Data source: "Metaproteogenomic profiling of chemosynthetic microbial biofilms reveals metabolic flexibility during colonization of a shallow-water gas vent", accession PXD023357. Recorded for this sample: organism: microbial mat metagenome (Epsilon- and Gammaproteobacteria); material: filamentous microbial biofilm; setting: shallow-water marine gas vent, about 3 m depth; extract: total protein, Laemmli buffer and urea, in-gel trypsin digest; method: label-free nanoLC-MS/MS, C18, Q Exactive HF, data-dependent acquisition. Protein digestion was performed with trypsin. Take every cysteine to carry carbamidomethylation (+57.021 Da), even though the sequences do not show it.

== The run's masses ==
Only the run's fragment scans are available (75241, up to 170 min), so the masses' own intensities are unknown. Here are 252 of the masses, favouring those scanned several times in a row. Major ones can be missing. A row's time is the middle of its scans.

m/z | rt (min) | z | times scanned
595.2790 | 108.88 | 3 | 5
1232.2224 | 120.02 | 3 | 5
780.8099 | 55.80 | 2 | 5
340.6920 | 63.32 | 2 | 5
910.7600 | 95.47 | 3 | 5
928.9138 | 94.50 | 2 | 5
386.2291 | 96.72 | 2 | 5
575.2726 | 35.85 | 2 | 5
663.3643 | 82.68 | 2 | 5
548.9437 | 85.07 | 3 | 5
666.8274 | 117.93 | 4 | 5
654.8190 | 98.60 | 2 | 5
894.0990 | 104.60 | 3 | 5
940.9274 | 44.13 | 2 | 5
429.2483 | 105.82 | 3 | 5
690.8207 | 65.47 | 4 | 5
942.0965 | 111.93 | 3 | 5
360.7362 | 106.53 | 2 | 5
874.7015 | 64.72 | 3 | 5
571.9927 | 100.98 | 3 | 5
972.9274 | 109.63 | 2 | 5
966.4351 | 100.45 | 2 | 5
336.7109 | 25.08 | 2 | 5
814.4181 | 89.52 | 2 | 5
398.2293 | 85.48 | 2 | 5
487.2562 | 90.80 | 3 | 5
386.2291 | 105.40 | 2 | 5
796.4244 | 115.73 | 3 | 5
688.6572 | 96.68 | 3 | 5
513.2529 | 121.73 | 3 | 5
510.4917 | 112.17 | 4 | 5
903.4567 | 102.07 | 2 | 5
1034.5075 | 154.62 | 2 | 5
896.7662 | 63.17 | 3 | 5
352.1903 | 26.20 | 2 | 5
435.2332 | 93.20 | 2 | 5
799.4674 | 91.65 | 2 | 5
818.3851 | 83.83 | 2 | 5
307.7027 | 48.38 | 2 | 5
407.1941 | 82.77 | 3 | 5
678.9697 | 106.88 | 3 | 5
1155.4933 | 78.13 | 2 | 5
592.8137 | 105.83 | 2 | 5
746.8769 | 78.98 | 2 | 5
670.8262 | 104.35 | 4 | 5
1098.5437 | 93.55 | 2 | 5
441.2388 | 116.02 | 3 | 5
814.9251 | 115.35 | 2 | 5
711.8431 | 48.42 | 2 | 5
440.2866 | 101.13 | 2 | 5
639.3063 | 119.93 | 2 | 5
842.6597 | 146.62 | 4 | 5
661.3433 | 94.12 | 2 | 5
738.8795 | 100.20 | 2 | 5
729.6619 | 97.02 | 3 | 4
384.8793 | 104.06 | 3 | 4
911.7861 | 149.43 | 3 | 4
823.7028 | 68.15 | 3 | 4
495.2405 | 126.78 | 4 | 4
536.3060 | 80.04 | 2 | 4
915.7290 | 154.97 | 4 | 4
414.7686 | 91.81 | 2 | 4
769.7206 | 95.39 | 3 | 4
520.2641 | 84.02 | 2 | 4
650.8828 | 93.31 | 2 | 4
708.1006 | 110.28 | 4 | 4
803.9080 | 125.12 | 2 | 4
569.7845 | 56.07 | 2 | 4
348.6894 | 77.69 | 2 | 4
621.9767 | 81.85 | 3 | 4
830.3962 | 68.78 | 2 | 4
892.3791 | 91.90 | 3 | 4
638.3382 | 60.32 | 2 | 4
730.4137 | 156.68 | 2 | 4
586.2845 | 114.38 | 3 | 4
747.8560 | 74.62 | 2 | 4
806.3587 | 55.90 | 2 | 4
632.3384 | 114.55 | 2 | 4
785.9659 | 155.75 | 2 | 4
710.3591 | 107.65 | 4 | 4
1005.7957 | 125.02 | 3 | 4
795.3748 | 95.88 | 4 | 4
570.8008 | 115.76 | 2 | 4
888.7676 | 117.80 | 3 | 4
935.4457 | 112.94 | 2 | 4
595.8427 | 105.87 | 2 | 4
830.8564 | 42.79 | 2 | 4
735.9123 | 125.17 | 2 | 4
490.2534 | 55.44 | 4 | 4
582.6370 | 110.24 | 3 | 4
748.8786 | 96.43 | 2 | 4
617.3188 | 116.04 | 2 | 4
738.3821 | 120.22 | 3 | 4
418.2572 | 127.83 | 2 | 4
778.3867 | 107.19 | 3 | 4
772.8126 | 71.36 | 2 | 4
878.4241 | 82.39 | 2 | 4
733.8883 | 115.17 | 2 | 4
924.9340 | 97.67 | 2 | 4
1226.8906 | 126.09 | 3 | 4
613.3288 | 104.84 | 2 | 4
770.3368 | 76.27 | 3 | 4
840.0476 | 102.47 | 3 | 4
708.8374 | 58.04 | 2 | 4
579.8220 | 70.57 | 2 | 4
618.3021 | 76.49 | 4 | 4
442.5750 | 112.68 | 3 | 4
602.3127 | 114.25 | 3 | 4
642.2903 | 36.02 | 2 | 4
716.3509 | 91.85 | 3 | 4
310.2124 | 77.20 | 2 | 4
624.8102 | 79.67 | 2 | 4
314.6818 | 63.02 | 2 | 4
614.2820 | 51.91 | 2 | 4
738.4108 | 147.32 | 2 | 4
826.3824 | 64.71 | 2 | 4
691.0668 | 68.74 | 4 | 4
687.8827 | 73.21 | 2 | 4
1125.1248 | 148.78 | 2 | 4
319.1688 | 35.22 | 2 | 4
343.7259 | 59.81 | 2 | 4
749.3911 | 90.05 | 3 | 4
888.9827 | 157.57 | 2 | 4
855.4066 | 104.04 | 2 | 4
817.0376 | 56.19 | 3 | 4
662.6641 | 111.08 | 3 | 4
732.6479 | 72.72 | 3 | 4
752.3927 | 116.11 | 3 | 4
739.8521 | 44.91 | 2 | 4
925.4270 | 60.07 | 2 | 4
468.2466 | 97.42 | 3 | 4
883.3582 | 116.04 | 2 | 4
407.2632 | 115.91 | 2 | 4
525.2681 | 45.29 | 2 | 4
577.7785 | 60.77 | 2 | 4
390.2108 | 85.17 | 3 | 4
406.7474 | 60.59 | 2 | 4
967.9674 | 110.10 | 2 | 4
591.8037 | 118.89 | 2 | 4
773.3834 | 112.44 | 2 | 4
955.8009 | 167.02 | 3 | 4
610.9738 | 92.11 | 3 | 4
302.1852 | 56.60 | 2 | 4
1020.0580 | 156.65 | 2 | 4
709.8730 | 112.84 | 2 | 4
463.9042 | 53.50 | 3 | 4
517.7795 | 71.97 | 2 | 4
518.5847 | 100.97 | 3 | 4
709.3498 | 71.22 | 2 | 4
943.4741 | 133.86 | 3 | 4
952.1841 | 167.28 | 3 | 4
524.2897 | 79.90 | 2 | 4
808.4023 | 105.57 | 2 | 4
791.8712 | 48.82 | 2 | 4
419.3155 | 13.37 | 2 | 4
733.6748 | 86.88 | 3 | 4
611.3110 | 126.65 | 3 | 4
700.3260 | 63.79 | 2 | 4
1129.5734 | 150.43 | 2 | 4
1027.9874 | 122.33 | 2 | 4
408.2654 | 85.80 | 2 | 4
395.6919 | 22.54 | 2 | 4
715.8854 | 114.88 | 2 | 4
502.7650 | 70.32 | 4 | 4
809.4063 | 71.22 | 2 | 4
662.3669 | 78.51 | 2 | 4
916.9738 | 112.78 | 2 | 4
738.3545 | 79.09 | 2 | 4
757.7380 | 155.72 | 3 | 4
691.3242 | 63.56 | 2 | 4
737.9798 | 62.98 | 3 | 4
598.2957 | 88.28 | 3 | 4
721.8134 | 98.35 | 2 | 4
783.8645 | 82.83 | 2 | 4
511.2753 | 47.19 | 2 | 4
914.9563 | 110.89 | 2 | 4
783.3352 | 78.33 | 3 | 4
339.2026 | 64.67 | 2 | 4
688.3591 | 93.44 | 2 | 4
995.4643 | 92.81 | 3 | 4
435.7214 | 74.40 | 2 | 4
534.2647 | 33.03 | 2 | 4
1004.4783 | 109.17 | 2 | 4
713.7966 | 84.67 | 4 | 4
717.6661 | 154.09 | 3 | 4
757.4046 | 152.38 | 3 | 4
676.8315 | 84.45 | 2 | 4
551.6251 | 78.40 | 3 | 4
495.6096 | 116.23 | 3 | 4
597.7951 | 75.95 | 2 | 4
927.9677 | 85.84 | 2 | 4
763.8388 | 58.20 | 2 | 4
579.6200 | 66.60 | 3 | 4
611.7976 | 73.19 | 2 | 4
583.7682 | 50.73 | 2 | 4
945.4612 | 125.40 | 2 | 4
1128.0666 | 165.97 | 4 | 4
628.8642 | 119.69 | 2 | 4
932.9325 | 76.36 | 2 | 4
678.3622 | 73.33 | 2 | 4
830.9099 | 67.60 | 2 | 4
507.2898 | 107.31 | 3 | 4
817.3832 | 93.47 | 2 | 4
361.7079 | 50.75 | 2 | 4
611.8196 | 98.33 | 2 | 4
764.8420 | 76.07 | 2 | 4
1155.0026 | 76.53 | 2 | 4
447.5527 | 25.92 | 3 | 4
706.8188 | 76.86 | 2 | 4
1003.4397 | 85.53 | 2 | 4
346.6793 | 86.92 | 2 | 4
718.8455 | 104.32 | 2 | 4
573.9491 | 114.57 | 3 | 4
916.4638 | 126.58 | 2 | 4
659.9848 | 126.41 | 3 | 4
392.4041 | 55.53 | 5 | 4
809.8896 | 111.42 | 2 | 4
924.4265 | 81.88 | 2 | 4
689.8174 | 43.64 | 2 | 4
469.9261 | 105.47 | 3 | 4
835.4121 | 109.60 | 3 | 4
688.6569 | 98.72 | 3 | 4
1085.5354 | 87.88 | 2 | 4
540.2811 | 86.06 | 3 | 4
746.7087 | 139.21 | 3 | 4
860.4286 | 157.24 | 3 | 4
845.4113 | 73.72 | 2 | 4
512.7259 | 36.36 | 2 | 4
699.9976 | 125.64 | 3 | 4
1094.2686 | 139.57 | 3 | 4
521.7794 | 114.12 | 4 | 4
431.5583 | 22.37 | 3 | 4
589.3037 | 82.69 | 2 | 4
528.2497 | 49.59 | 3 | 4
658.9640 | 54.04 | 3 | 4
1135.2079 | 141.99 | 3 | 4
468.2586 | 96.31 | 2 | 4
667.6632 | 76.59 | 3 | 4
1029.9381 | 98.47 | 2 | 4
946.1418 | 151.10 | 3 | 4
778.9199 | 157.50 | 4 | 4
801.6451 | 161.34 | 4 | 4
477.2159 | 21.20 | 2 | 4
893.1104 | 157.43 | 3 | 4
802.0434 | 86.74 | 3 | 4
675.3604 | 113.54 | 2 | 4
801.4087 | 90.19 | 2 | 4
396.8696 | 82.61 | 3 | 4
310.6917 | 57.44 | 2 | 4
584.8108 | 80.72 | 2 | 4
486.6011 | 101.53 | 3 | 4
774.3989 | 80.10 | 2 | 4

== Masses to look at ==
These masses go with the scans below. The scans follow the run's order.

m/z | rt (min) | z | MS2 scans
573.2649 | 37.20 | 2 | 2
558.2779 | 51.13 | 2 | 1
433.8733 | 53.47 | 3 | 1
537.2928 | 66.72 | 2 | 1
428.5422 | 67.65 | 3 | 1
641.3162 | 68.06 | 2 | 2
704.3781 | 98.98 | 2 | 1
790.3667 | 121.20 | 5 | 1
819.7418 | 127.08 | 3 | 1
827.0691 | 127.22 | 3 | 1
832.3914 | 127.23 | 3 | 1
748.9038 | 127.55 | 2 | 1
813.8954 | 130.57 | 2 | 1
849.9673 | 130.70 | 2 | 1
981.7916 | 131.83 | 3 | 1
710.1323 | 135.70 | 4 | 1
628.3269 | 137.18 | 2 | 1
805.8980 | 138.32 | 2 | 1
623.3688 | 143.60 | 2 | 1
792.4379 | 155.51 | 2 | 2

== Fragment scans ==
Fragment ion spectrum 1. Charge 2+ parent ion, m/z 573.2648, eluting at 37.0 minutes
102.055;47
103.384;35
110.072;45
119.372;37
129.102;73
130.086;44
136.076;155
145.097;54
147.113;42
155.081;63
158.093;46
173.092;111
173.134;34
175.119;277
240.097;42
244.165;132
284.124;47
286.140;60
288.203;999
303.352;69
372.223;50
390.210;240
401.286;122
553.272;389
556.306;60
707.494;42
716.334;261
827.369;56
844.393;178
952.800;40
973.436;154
Putative peptide: ATEQYYGTGR, probability 0.99
Fragment matches:
175.119  y1
390.210  y4
553.272  y5
716.334  y6
844.393  y7
973.436  y8
173.092  b2
158.093  y1-NH3
827.369  y7-NH3
155.081  b2-H2O
284.124  b3-H2O
145.097  a2
102.055  Imm-E
136.076  Imm-Y

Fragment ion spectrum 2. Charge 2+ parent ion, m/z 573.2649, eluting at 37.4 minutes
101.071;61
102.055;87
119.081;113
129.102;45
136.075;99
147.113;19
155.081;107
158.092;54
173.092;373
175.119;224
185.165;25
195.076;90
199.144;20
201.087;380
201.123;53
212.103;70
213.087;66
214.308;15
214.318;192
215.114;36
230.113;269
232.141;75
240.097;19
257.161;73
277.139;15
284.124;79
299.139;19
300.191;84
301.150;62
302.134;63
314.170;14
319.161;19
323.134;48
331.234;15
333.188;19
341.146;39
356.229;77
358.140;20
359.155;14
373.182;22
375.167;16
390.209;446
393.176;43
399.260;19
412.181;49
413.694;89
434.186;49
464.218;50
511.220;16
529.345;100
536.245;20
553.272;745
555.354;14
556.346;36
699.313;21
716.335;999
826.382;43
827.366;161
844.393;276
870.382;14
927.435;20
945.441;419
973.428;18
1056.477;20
The same precursor as scan 1 and at about the same time. The peaks in common include that scan's b2, y1, y4, y5, y6, y7 and y8.
Putative peptide: ATEQYYGTGR, probability 0.99
Fragment matches:
175.119  y1
232.141  y2
333.188  y3
390.209  y4
553.272  y5
277.139  y5^2
716.335  y6
844.393  y7
973.428  y8
173.092  b2
302.134  b3
158.092  y1-NH3
215.114  y2-NH3
373.182  y4-NH3
536.245  y5-NH3
699.313  y6-NH3
826.382  y7-H2O
827.366  y7-NH3
413.694  y7-H2O^2
1056.477  y9-H2O
155.081  b2-H2O
284.124  b3-H2O
412.181  b4-H2O
341.146  int. TEQ-H2O
359.155  int. TEQ
101.071  Imm-Q
102.055  Imm-E
136.075  Imm-Y

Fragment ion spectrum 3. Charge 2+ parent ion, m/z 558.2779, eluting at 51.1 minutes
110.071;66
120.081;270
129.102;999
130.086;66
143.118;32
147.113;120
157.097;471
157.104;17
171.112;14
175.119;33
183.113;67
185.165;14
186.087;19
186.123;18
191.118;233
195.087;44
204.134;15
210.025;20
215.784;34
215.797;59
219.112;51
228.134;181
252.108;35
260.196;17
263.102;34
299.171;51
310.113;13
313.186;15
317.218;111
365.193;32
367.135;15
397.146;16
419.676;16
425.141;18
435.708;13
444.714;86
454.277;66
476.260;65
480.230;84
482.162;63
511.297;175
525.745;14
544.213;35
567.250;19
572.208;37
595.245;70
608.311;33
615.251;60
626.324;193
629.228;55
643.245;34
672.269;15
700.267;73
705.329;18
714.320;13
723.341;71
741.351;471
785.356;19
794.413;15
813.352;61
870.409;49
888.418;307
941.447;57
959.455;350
Putative peptide: GVAFDDGHGIK, probability 0.99
Fragment matches:
147.113  y1
260.196  y2
317.218  y3
454.277  y4
511.297  y5
626.324  y6
741.351  y7
888.418  y8
444.714  y8^2
959.455  y9
480.230  y9^2
157.097  b2
228.134  b3
130.086  y1-NH3
608.311  y6-H2O
723.341  y7-H2O
870.409  y8-H2O
435.708  y8-H2O^2
941.447  y9-H2O
419.676  b9-H2O^2
129.102  a2
143.118  int. VA-CO
171.112  int. VA
191.118  int. AF-CO
195.087  int. GH
219.112  int. AF
252.108  int. GHG
263.102  int. FD
310.113  int. DGH
365.193  int. GHGI
367.135  int. DGHG
425.141  int. DDGH
110.071  Imm-H
120.081  Imm-F

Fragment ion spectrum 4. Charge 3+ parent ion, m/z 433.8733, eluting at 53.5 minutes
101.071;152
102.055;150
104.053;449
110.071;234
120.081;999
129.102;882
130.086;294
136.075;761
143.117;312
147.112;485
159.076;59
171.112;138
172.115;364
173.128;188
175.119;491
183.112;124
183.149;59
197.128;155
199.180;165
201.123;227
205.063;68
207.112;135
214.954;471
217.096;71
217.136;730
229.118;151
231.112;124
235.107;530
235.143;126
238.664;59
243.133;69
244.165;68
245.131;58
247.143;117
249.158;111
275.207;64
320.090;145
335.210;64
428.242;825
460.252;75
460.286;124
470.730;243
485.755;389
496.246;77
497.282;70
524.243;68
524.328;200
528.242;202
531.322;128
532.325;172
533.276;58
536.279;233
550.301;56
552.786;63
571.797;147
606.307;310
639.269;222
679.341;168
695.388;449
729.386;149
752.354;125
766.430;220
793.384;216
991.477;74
Putative peptide: MLDFNEQM[Oxidation]KK, probability 0.99
Fragment matches:
147.112  y1
275.207  y2
550.301  y4
679.341  y5
793.384  y6
470.730  y7^2
528.242  y8^2
245.131  b2
129.102  y1-H2O
130.086  y1-NH3
533.276  y4-NH3
729.386  y6-CH4SO
991.477  y8-CH4SO
496.246  y8-CH4SO^2
217.136  a2
101.071  Imm-Q
102.055  Imm-E
104.053  Imm-M
120.081  Imm-F

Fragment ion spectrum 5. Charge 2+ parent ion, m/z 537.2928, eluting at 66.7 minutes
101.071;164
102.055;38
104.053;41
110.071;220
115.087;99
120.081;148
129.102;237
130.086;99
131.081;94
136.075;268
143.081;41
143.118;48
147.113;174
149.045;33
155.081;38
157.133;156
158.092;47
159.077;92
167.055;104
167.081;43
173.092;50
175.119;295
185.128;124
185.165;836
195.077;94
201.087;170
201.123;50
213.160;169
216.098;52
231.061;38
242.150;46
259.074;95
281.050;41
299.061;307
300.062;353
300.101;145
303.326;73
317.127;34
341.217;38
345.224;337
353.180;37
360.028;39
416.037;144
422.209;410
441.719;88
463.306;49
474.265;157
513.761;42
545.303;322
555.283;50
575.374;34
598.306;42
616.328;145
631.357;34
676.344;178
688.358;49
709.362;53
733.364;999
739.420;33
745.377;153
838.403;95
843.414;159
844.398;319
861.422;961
Putative peptide: unidentified

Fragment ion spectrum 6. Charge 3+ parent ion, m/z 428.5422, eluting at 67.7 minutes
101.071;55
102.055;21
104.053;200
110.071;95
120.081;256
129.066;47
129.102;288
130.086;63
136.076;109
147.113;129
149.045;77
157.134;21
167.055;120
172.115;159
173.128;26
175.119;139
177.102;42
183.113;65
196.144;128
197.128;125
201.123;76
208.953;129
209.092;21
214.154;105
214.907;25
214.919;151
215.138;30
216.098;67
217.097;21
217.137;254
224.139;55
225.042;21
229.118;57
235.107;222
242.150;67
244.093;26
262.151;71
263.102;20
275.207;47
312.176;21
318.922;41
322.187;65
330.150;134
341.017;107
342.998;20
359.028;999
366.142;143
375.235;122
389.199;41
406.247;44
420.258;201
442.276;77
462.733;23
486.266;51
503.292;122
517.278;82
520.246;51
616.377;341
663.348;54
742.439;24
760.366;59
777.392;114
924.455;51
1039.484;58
Relative to scan 4, this peptide measures about 15.99 Da lighter. The peaks in common include scan 4's y1 and y2. Moved by the same mass, divided by the ion's charge: scan 4's y5 to 663.348, y6 to 777.392, y7^2 to 462.733, y8^2 to 520.246.
Putative peptide: MLDFNEQMKK, probability 0.99
Fragment matches:
147.113  y1
275.207  y2
406.247  y3
663.348  y5
777.392  y6
389.199  y6^2
924.455  y7
462.733  y7^2
1039.484  y8
520.246  y8^2
129.102  y1-H2O
130.086  y1-NH3
517.278  y4-NH3
760.366  y6-NH3
217.137  a2
101.071  Imm-Q
102.055  Imm-E
104.053  Imm-M
120.081  Imm-F

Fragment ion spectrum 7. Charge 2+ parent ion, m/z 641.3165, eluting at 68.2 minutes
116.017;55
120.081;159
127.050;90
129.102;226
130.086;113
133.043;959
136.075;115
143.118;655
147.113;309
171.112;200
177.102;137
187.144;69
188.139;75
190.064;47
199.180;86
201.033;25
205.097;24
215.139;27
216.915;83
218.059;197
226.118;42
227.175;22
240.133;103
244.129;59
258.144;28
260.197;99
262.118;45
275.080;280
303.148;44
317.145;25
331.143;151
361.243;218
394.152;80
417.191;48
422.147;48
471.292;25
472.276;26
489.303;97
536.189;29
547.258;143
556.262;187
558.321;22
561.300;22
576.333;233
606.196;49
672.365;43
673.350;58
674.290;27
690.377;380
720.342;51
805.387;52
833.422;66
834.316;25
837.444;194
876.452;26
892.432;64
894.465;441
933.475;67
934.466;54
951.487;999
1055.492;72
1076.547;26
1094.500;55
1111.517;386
Putative peptide: GLCGGFNSQTIK, probability 0.99
Fragment matches:
147.113  y1
260.197  y2
361.243  y3
489.303  y4
576.333  y5
690.377  y6
837.444  y7
894.465  y8
951.487  y9
1111.517  y10
556.262  y10^2
171.112  b2
331.143  b3
129.102  y1-H2O
130.086  y1-NH3
471.292  y4-H2O
472.276  y4-NH3
558.321  y5-H2O
672.365  y6-H2O
673.350  y6-NH3
876.452  y8-H2O
933.475  y9-H2O
934.466  y9-NH3
1094.500  y10-NH3
547.258  y10-H2O^2
143.118  a2
303.148  a3
177.102  int. GF-CO
187.144  int. TI-CO
190.064  int. CG-CO
205.097  int. GF
215.139  int. TI
218.059  int. CG
262.118  int. FN
275.080  int. CGG
317.145  int. SQT
422.147  int. CGGF
120.081  Imm-F
133.043  Imm-C(cam)

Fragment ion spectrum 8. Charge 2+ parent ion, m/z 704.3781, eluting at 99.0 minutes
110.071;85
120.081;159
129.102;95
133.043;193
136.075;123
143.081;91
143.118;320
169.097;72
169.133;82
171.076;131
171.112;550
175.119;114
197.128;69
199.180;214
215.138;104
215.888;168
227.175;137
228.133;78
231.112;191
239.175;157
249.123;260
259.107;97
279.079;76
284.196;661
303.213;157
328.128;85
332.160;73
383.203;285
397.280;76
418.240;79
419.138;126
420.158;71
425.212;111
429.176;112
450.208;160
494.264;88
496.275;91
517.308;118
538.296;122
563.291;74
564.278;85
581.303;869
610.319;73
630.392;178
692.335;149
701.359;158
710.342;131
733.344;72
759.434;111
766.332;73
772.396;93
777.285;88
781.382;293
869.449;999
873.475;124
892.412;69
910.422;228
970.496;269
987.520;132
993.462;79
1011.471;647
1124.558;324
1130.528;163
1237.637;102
Putative peptide: AVILTEAEPTHNL, probability 0.99
Fragment matches:
383.203  y3
581.303  y5
710.342  y6
781.382  y7
910.422  y8
1011.471  y9
1124.558  y10
1237.637  y11
171.112  b2
284.196  b3
397.280  b4
228.133  y2-H2O
563.291  y5-H2O
564.278  y5-NH3
692.335  y6-H2O
892.412  y8-H2O
993.462  y9-H2O
610.319  y11-H2O^2
143.118  a2
197.128  int. LT-H2O
199.180  int. IL-CO
215.138  int. LT
227.175  int. IL
450.208  int. PTHN
110.071  Imm-H

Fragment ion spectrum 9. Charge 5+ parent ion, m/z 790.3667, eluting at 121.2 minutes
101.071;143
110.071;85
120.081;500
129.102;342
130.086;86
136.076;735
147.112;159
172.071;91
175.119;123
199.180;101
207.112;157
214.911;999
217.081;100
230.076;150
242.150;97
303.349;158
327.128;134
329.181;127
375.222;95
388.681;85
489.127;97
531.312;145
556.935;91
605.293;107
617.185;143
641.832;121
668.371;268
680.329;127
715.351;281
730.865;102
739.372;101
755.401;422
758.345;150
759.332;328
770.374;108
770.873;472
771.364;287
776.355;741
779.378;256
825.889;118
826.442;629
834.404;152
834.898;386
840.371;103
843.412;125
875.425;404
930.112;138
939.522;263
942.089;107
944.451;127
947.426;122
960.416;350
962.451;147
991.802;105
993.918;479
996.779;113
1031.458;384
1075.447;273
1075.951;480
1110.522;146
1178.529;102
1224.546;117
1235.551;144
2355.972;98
Putative peptide: KAEFEGNVSFDECSKEEYIQ[Deamidated]QMDDLLASHGVLEK picked at isotope +1, probability 0.40 or KAEFEGNVSFDECSKEEYIQQ[Deamidated]MDDLLASHGVLEK picked at isotope +1, probability 0.40 or KAEFEGNVSFDECSKEEYIQQMDDLLASHGVLEK picked at isotope +2, probability 0.05
Either deamidation, or the instrument picked a heavier isotope.
Fragment matches (first sequence):
147.112  y1
329.181  b3
605.293  b5
776.355  b7
388.681  b7^2
875.425  b8
962.451  b9
1224.546  b11
993.918  b17^2
1075.447  b18^2
129.102  y1-H2O
130.086  y1-NH3
834.404  y15-NH3^2
758.345  b7-H2O
759.332  b7-NH3
944.451  b9-H2O
101.071  Imm-Q
110.071  Imm-H
120.081  Imm-F
136.076  Imm-Y
1075.951  b18^2+i

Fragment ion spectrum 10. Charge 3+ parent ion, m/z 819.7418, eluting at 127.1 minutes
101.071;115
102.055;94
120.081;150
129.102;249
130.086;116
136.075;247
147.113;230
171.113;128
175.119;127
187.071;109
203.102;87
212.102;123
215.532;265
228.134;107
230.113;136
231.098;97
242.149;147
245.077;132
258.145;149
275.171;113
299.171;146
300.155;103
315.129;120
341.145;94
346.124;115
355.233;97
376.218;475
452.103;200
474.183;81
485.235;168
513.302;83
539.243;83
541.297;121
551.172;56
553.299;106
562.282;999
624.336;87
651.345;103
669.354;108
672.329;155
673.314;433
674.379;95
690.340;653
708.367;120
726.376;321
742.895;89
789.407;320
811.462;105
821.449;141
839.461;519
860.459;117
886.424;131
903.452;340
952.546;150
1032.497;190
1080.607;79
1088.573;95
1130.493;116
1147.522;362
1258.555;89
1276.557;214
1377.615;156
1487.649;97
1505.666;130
Putative peptide: LGQGELAGILGATEDENVQGETQK, probability 0.99
Fragment matches:
147.113  y1
275.171  y2
376.218  y3
562.282  y5
690.340  y6
789.407  y7
903.452  y8
1032.497  y9
1147.522  y10
1276.557  y11
1377.615  y12
1505.666  y14
171.113  b2
299.171  b3
485.235  b5
669.354  b7
726.376  b8
839.461  b9
952.546  b10
1080.607  b12
129.102  y1-H2O
130.086  y1-NH3
258.145  y2-NH3
672.329  y6-H2O
673.314  y6-NH3
886.424  y8-NH3
1130.493  y10-NH3
1258.555  y11-H2O
1487.649  y14-H2O
651.345  b7-H2O
708.367  b8-H2O
821.449  b9-H2O
811.462  a9
187.071  int. GE
203.102  int. TE-CO
212.102  int. TQ-H2O
228.134  int. VQ
230.113  int. TQ
231.098  int. TE
242.149  int. LAG
245.077  int. ED
300.155  int. GEL
315.129  int. QGE
346.124  int. TED
355.233  int. LAGI
101.071  Imm-Q
102.055  Imm-E

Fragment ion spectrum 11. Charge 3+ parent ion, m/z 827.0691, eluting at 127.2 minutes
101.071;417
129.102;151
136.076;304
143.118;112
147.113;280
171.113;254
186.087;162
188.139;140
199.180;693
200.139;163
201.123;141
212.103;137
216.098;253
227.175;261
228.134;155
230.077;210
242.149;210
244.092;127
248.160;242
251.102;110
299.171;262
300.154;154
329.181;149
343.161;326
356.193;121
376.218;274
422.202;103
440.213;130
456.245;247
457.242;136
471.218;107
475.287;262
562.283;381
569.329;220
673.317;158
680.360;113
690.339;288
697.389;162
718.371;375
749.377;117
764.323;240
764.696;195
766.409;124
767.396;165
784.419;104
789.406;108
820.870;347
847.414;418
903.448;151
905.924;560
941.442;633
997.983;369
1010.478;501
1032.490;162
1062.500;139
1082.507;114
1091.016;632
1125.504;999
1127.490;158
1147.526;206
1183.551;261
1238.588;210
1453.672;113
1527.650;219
Relative to scan 10, this peptide measures about 21.98 Da heavier. Shared peaks include that scan's y1, y3, y5, y6, y7, y8, y9 and y10. Moved by the same mass: scan 10's y14 to 1527.650.
Putative peptide: LGQGELAGILGATEDENVQGETQK plus a sodium ion in place of a proton (+21.982 Da), site not determined, probability 0.90
Fragment matches:
147.113  y1
376.218  y3
562.283  y5
690.339  y6
789.406  y7
903.448  y8
1032.490  y9
1147.526  y10
1527.650  y14
764.323  y14^2
820.870  y15^2
905.924  y17^2
941.442  y18^2
997.983  y19^2
1062.500  y20^2
1091.016  y21^2
1183.551  y23^2
171.113  b2
299.171  b3
356.193  b4
129.102  y1-H2O
673.317  y6-NH3
1082.507  y21-NH3^2
143.118  a2
242.149  int. LAG
300.154  int. GEL
343.161  int. ENV
471.218  int. ENVQ
101.071  Imm-Q

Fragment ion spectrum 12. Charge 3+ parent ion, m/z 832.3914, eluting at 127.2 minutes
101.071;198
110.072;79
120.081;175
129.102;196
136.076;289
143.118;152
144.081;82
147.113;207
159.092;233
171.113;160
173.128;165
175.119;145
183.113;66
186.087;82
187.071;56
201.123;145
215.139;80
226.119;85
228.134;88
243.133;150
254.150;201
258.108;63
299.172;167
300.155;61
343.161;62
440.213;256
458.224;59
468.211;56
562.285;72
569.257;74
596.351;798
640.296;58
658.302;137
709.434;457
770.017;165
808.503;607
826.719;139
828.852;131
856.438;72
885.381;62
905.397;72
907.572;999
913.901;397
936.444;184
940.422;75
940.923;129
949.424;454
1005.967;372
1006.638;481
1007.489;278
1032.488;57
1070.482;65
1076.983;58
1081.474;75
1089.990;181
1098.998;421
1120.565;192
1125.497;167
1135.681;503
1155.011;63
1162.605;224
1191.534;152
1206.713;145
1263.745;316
Relative to scan 10, this peptide measures about 37.95 Da heavier. Recurring here: scan 10's b2, b3, y1, y5 and y9.
Putative peptide: LGQGELAGILGATEDENVQGETQK with a calcium ion in place of two protons (+37.947 Da) (unlocalised), probability 0.90
Fragment matches:
147.113  y1
562.285  y5
1032.488  y9
828.852  y15^2
885.381  y16^2
913.901  y17^2
949.424  y18^2
1005.967  y19^2
1070.482  y20^2
1098.998  y21^2
1191.534  y23^2
171.113  b2
299.172  b3
129.102  y1-H2O
905.397  y17-NH3^2
940.422  y18-H2O^2
940.923  y18-NH3^2
1089.990  y21-H2O^2
468.211  b5-NH3
143.118  a2
826.719  parent-NH3^3
300.155  int. GEL
343.161  int. ENV
101.071  Imm-Q

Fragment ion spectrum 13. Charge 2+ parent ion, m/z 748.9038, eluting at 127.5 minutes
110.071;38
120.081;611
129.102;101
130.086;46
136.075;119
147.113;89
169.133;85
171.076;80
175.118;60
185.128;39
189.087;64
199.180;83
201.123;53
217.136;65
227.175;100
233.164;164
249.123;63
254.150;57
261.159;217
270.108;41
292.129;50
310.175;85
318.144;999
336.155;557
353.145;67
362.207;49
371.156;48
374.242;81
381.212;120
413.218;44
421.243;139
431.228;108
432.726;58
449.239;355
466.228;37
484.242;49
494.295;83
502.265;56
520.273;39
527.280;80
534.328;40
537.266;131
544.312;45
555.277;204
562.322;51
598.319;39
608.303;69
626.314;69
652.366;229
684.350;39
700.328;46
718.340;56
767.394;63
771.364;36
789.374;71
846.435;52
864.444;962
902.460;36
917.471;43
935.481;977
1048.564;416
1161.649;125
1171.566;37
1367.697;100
Putative peptide: STFLIAPDGTLAYK, probability 0.99
Fragment matches:
147.113  y1
310.175  y2
381.212  y3
494.295  y4
652.366  y6
767.394  y7
864.444  y8
432.726  y8^2
935.481  y9
1048.564  y10
1161.649  y11
189.087  b2
336.155  b3
449.239  b4
562.322  b5
902.460  b9
129.102  y1-H2O
130.086  y1-NH3
846.435  y8-H2O
917.471  y9-H2O
171.076  b2-H2O
318.144  b3-H2O
431.228  b4-H2O
544.312  b5-H2O
421.243  a4
534.328  a5
185.128  int. IA
199.180  int. LI-CO
227.175  int. LI
233.164  int. FL-CO
249.123  int. TF
261.159  int. FL
270.108  int. PDG
362.207  int. TFL
371.156  int. PDGT
374.242  int. FLI
484.242  int. PDGTL
555.277  int. PDGTLA
120.081  Imm-F
136.075  Imm-Y

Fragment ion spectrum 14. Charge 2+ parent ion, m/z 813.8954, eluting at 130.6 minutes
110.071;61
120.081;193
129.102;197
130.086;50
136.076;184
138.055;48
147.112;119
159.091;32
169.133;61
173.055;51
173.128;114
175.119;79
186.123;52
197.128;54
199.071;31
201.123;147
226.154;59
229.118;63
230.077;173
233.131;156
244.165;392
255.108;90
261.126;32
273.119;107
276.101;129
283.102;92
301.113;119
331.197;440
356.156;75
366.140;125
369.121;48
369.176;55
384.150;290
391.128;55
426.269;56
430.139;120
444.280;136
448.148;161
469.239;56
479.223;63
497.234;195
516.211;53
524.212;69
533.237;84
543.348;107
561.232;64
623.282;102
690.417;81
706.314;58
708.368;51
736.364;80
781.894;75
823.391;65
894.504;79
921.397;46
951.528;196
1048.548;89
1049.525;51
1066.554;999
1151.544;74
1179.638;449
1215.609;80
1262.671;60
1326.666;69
Putative peptide: GDGAM[Oxidation]IN[Deamidated]GGFFVLSPK, probability 0.99
Fragment matches:
147.112  y1
244.165  y2
331.197  y3
444.280  y4
543.348  y5
690.417  y6
894.504  y8
951.528  y9
1066.554  y10
1179.638  y11
1326.666  y12
173.055  b2
230.077  b3
301.113  b4
448.148  b5
561.232  b6
129.102  y1-H2O
130.086  y1-NH3
226.154  y2-H2O
426.269  y4-H2O
1048.548  y10-H2O
1049.525  y10-NH3
1262.671  y12-CH4SO
283.102  b4-H2O
384.150  b5-CH4SO
430.139  b5-H2O
497.234  b6-CH4SO
273.119  a4
533.237  a6
781.894  parent-CH4SO^2
173.128  int. LS-CO
201.123  int. LS
229.118  int. IN[Deamidated]
233.131  int. M[Oxidation]I-CO
261.126  int. M[Oxidation]I
276.101  int. GAM[Oxidation]
391.128  int. DGAM[Oxidation]
120.081  Imm-F

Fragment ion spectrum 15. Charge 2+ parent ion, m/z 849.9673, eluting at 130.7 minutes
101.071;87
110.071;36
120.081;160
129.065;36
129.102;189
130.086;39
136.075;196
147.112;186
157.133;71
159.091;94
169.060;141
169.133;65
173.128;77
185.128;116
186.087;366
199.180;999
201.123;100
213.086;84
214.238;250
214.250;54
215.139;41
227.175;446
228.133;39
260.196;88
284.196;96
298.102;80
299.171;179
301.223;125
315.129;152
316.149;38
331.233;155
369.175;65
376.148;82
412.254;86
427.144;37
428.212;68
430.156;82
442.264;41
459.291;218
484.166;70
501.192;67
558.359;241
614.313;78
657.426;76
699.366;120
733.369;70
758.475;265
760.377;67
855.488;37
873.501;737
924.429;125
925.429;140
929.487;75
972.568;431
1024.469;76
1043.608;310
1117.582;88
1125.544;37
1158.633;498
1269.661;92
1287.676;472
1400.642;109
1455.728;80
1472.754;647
Putative peptide: IIGQDEAVDTVVQAIK, probability 0.90 or IIGQEDAVDTVVQAIK, probability 0.05
These differ by one swap of neighbours.
Fragment matches (first sequence):
147.112  y1
260.196  y2
331.233  y3
459.291  y4
558.359  y5
657.426  y6
758.475  y7
873.501  y8
972.568  y9
1043.608  y10
1287.676  y12
1472.754  y14
227.175  b2
284.196  b3
412.254  b4
129.102  y1-H2O
130.086  y1-NH3
442.264  y4-NH3
855.488  y8-H2O
1269.661  y12-H2O
699.366  y13-H2O^2
1455.728  y14-NH3
924.429  b9-NH3
199.180  a2
157.133  int. AI-CO
173.128  int. TV-CO
185.128  int. AI
186.087  int. GQ
201.123  int. TV
228.133  int. VQ
299.171  int. IGQ
316.149  int. VDT
430.156  int. GQDE
101.071  Imm-Q
925.429  b9-NH3+i

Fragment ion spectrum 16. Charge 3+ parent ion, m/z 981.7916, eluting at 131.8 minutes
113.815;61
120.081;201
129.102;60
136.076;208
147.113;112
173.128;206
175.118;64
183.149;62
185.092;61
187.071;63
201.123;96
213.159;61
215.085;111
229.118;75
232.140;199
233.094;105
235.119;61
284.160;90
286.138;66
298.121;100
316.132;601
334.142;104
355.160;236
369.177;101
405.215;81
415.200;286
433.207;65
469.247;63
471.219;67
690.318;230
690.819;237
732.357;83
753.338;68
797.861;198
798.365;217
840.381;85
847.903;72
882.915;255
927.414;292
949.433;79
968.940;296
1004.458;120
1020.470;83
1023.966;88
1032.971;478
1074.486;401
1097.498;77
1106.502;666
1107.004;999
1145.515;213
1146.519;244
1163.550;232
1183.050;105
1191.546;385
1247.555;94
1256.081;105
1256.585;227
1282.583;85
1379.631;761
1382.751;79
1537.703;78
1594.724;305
Putative peptide: MTTVEGLFGAGDAVGGTPHAFSSGSFTEGR, probability 0.99
Fragment matches:
175.118  y1
232.140  y2
840.381  y8
927.414  y9
1074.486  y10
1145.515  y11
1282.583  y12
1379.631  y13
690.318  y13^2
1537.703  y15
1594.724  y16
797.861  y16^2
882.915  y18^2
968.940  y20^2
1004.458  y21^2
1032.971  y22^2
1106.502  y23^2
1191.546  y25^2
1256.081  y26^2
233.094  b2
334.142  b3
433.207  b4
732.357  b7
1023.966  y22-H2O^2
1097.498  y23-H2O^2
1183.050  y25-NH3^2
1247.555  y26-NH3^2
215.085  b2-H2O
316.132  b3-H2O
415.200  b4-H2O
405.215  a4
173.128  int. TV-CO
187.071  int. EG
201.123  int. TV
229.118  int. VE
235.119  int. PH
286.138  int. VEG
120.081  Imm-F
690.819  y13^2+i
798.365  y16^2+i
1107.004  y23^2+i
1146.519  y11+i
1256.585  y26^2+i

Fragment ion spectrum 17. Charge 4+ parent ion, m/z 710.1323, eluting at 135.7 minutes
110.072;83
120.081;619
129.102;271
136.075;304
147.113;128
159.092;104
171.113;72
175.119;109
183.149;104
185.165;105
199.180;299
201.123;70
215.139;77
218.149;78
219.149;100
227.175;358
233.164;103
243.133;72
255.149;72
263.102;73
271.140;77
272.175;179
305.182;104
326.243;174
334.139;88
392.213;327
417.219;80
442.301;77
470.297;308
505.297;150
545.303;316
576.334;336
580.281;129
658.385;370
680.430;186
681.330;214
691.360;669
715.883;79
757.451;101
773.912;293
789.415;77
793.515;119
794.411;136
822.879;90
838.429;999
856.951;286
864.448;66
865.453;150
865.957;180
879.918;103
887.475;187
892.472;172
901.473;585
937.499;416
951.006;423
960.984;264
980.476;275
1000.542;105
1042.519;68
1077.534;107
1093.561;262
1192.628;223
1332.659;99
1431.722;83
Putative peptide: not identified

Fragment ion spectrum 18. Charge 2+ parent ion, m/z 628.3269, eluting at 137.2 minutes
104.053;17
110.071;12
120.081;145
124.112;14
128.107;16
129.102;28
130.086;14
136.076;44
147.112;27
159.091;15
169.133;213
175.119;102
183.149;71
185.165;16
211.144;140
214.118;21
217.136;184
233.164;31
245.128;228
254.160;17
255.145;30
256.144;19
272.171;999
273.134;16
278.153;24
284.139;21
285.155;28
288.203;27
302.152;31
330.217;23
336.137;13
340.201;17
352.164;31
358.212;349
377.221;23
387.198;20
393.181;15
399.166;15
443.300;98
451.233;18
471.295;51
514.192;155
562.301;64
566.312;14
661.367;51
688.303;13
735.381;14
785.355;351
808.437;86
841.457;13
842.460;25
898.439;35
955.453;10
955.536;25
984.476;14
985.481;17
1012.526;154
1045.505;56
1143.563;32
Putative peptide: LPFIPWDDPR, probability 0.99
Fragment matches:
175.119  y1
272.171  y2
387.198  y3
688.303  y5
785.355  y6
393.181  y6^2
898.439  y7
1045.505  y8
211.144  b2
358.212  b3
471.295  b4
984.476  b8
254.160  y2-H2O
255.145  y2-NH3
340.201  b3-H2O
183.149  a2
330.217  a3
443.300  a4
245.128  int. PF
256.144  int. PW-CO
284.139  int. PW
399.166  int. PWD
514.192  int. PWDD
120.081  Imm-F
159.091  Imm-W
985.481  b8+i

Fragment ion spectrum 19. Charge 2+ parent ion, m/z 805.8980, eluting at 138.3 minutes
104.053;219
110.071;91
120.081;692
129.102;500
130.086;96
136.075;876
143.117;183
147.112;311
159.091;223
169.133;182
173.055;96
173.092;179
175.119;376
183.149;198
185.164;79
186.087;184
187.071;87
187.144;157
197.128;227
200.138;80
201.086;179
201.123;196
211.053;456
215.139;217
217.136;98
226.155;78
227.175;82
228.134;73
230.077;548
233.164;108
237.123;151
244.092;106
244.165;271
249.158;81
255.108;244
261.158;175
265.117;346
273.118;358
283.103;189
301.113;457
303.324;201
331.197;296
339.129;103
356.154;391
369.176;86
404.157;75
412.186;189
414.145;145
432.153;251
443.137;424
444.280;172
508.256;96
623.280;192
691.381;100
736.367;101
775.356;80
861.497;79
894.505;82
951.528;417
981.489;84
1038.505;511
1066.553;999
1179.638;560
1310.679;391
Compared with scan 14, this peptide measures about 15.99 Da lighter. Shared peaks include that scan's y1, y2, y3, y4, y8, y9, y10 and y11. Shifted by that mass: that scan's b5 to 432.153, y12 to 1310.679.
Putative peptide: GDGAMIN[Deamidated]GGFFVLSPK, probability 0.99
Fragment matches:
147.112  y1
244.165  y2
331.197  y3
444.280  y4
894.505  y8
951.528  y9
1066.553  y10
1179.638  y11
1310.679  y12
173.055  b2
230.077  b3
301.113  b4
432.153  b5
129.102  y1-H2O
130.086  y1-NH3
226.155  y2-H2O
283.103  b4-H2O
414.145  b5-H2O
273.118  a4
404.157  a5
201.123  int. LS
244.092  int. DGA
104.053  Imm-M
120.081  Imm-F

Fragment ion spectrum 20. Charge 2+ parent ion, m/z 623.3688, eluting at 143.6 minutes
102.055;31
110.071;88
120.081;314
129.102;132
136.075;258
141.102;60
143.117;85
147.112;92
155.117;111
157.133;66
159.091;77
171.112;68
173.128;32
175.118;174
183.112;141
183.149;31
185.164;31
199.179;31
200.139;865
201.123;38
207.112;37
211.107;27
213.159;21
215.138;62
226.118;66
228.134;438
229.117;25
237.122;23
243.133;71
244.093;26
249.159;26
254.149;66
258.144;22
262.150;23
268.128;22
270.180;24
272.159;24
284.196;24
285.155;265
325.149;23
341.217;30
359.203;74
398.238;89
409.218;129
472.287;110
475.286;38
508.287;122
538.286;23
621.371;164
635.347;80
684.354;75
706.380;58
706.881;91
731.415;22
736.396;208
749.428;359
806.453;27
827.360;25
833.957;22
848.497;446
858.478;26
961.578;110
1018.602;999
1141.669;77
Putative peptide: NIGLVQLVFSR, probability 0.99
Fragment matches:
175.118  y1
262.150  y2
409.218  y3
508.287  y4
621.371  y5
749.428  y6
848.497  y7
961.578  y8
1018.602  y9
228.134  b2
285.155  b3
398.238  b4
731.415  y6-H2O
472.287  y8-H2O^2
211.107  b2-NH3
268.128  b3-NH3
200.139  a2
143.117  int. IG-CO
171.112  int. IG
185.164  int. LV-CO
213.159  int. LV
270.180  int. GLV
284.196  int. IGL
341.217  int. LVQ
120.081  Imm-F

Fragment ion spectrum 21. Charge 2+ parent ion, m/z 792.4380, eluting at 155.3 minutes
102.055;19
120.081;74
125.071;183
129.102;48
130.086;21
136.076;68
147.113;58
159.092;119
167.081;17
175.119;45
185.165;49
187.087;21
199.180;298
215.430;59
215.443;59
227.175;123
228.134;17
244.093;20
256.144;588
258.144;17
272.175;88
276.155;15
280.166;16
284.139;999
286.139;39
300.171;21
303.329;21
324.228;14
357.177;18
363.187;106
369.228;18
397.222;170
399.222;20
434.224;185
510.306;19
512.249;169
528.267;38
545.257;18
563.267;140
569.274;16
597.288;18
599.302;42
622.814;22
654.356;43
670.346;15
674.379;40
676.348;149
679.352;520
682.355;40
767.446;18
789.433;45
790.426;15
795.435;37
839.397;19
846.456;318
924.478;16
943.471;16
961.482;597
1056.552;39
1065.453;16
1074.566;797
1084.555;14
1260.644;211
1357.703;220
Putative peptide: LLPWIDGLLEASEK, probability 0.99
Fragment matches:
147.113  y1
276.155  y2
363.187  y3
434.224  y4
563.267  y5
676.348  y6
789.433  y7
846.456  y8
961.482  y9
1074.566  y10
1260.644  y11
1357.703  y12
679.352  y12^2
227.175  b2
324.228  b3
510.306  b4
795.435  b7
129.102  y1-H2O
130.086  y1-NH3
258.144  y2-H2O
545.257  y5-H2O
943.471  y9-H2O
1056.552  y10-H2O
670.346  y12-H2O^2
199.180  a2
767.446  a7
256.144  int. PW-CO
272.175  int. WI-CO
284.139  int. PW
286.139  int. IDG
300.171  int. WI
397.222  int. LPW
399.222  int. IDGL
512.249  int. PWID
569.274  int. PWIDG
682.355  int. PWIDGL
102.055  Imm-E
159.092  Imm-W

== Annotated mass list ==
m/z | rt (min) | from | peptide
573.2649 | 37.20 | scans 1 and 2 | ATEQYYGTGR
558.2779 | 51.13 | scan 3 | GVAFDDGHGIK
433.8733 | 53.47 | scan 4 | MLDFNEQM[Oxidation]KK
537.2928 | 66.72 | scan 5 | unassigned
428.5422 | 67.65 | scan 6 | MLDFNEQMKK
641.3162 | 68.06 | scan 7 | GLCGGFNSQTIK
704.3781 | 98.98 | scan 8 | AVILTEAEPTHNL
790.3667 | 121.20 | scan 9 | KAEFEGNVSFDECSKEEYIQ[Deamidated]QMDDLLASHGVLEK picked at isotope +1 (uncertain)
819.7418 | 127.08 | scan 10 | LGQGELAGILGATEDENVQGETQK
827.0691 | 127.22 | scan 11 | LGQGELAGILGATEDENVQGETQK + a sodium ion in place of a proton (+21.982 Da) (site open)
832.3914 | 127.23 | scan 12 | LGQGELAGILGATEDENVQGETQK + a calcium ion in place of two protons (+37.947 Da) (site open)
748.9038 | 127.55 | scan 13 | STFLIAPDGTLAYK
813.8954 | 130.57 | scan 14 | GDGAM[Oxidation]IN[Deamidated]GGFFVLSPK
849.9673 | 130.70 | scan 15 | IIGQDEAVDTVVQAIK
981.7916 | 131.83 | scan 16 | MTTVEGLFGAGDAVGGTPHAFSSGSFTEGR
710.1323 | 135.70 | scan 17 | unassigned
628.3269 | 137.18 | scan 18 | LPFIPWDDPR
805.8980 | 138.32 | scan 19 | GDGAMIN[Deamidated]GGFFVLSPK
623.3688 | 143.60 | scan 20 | NIGLVQLVFSR
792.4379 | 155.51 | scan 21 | LLPWIDGLLEASEK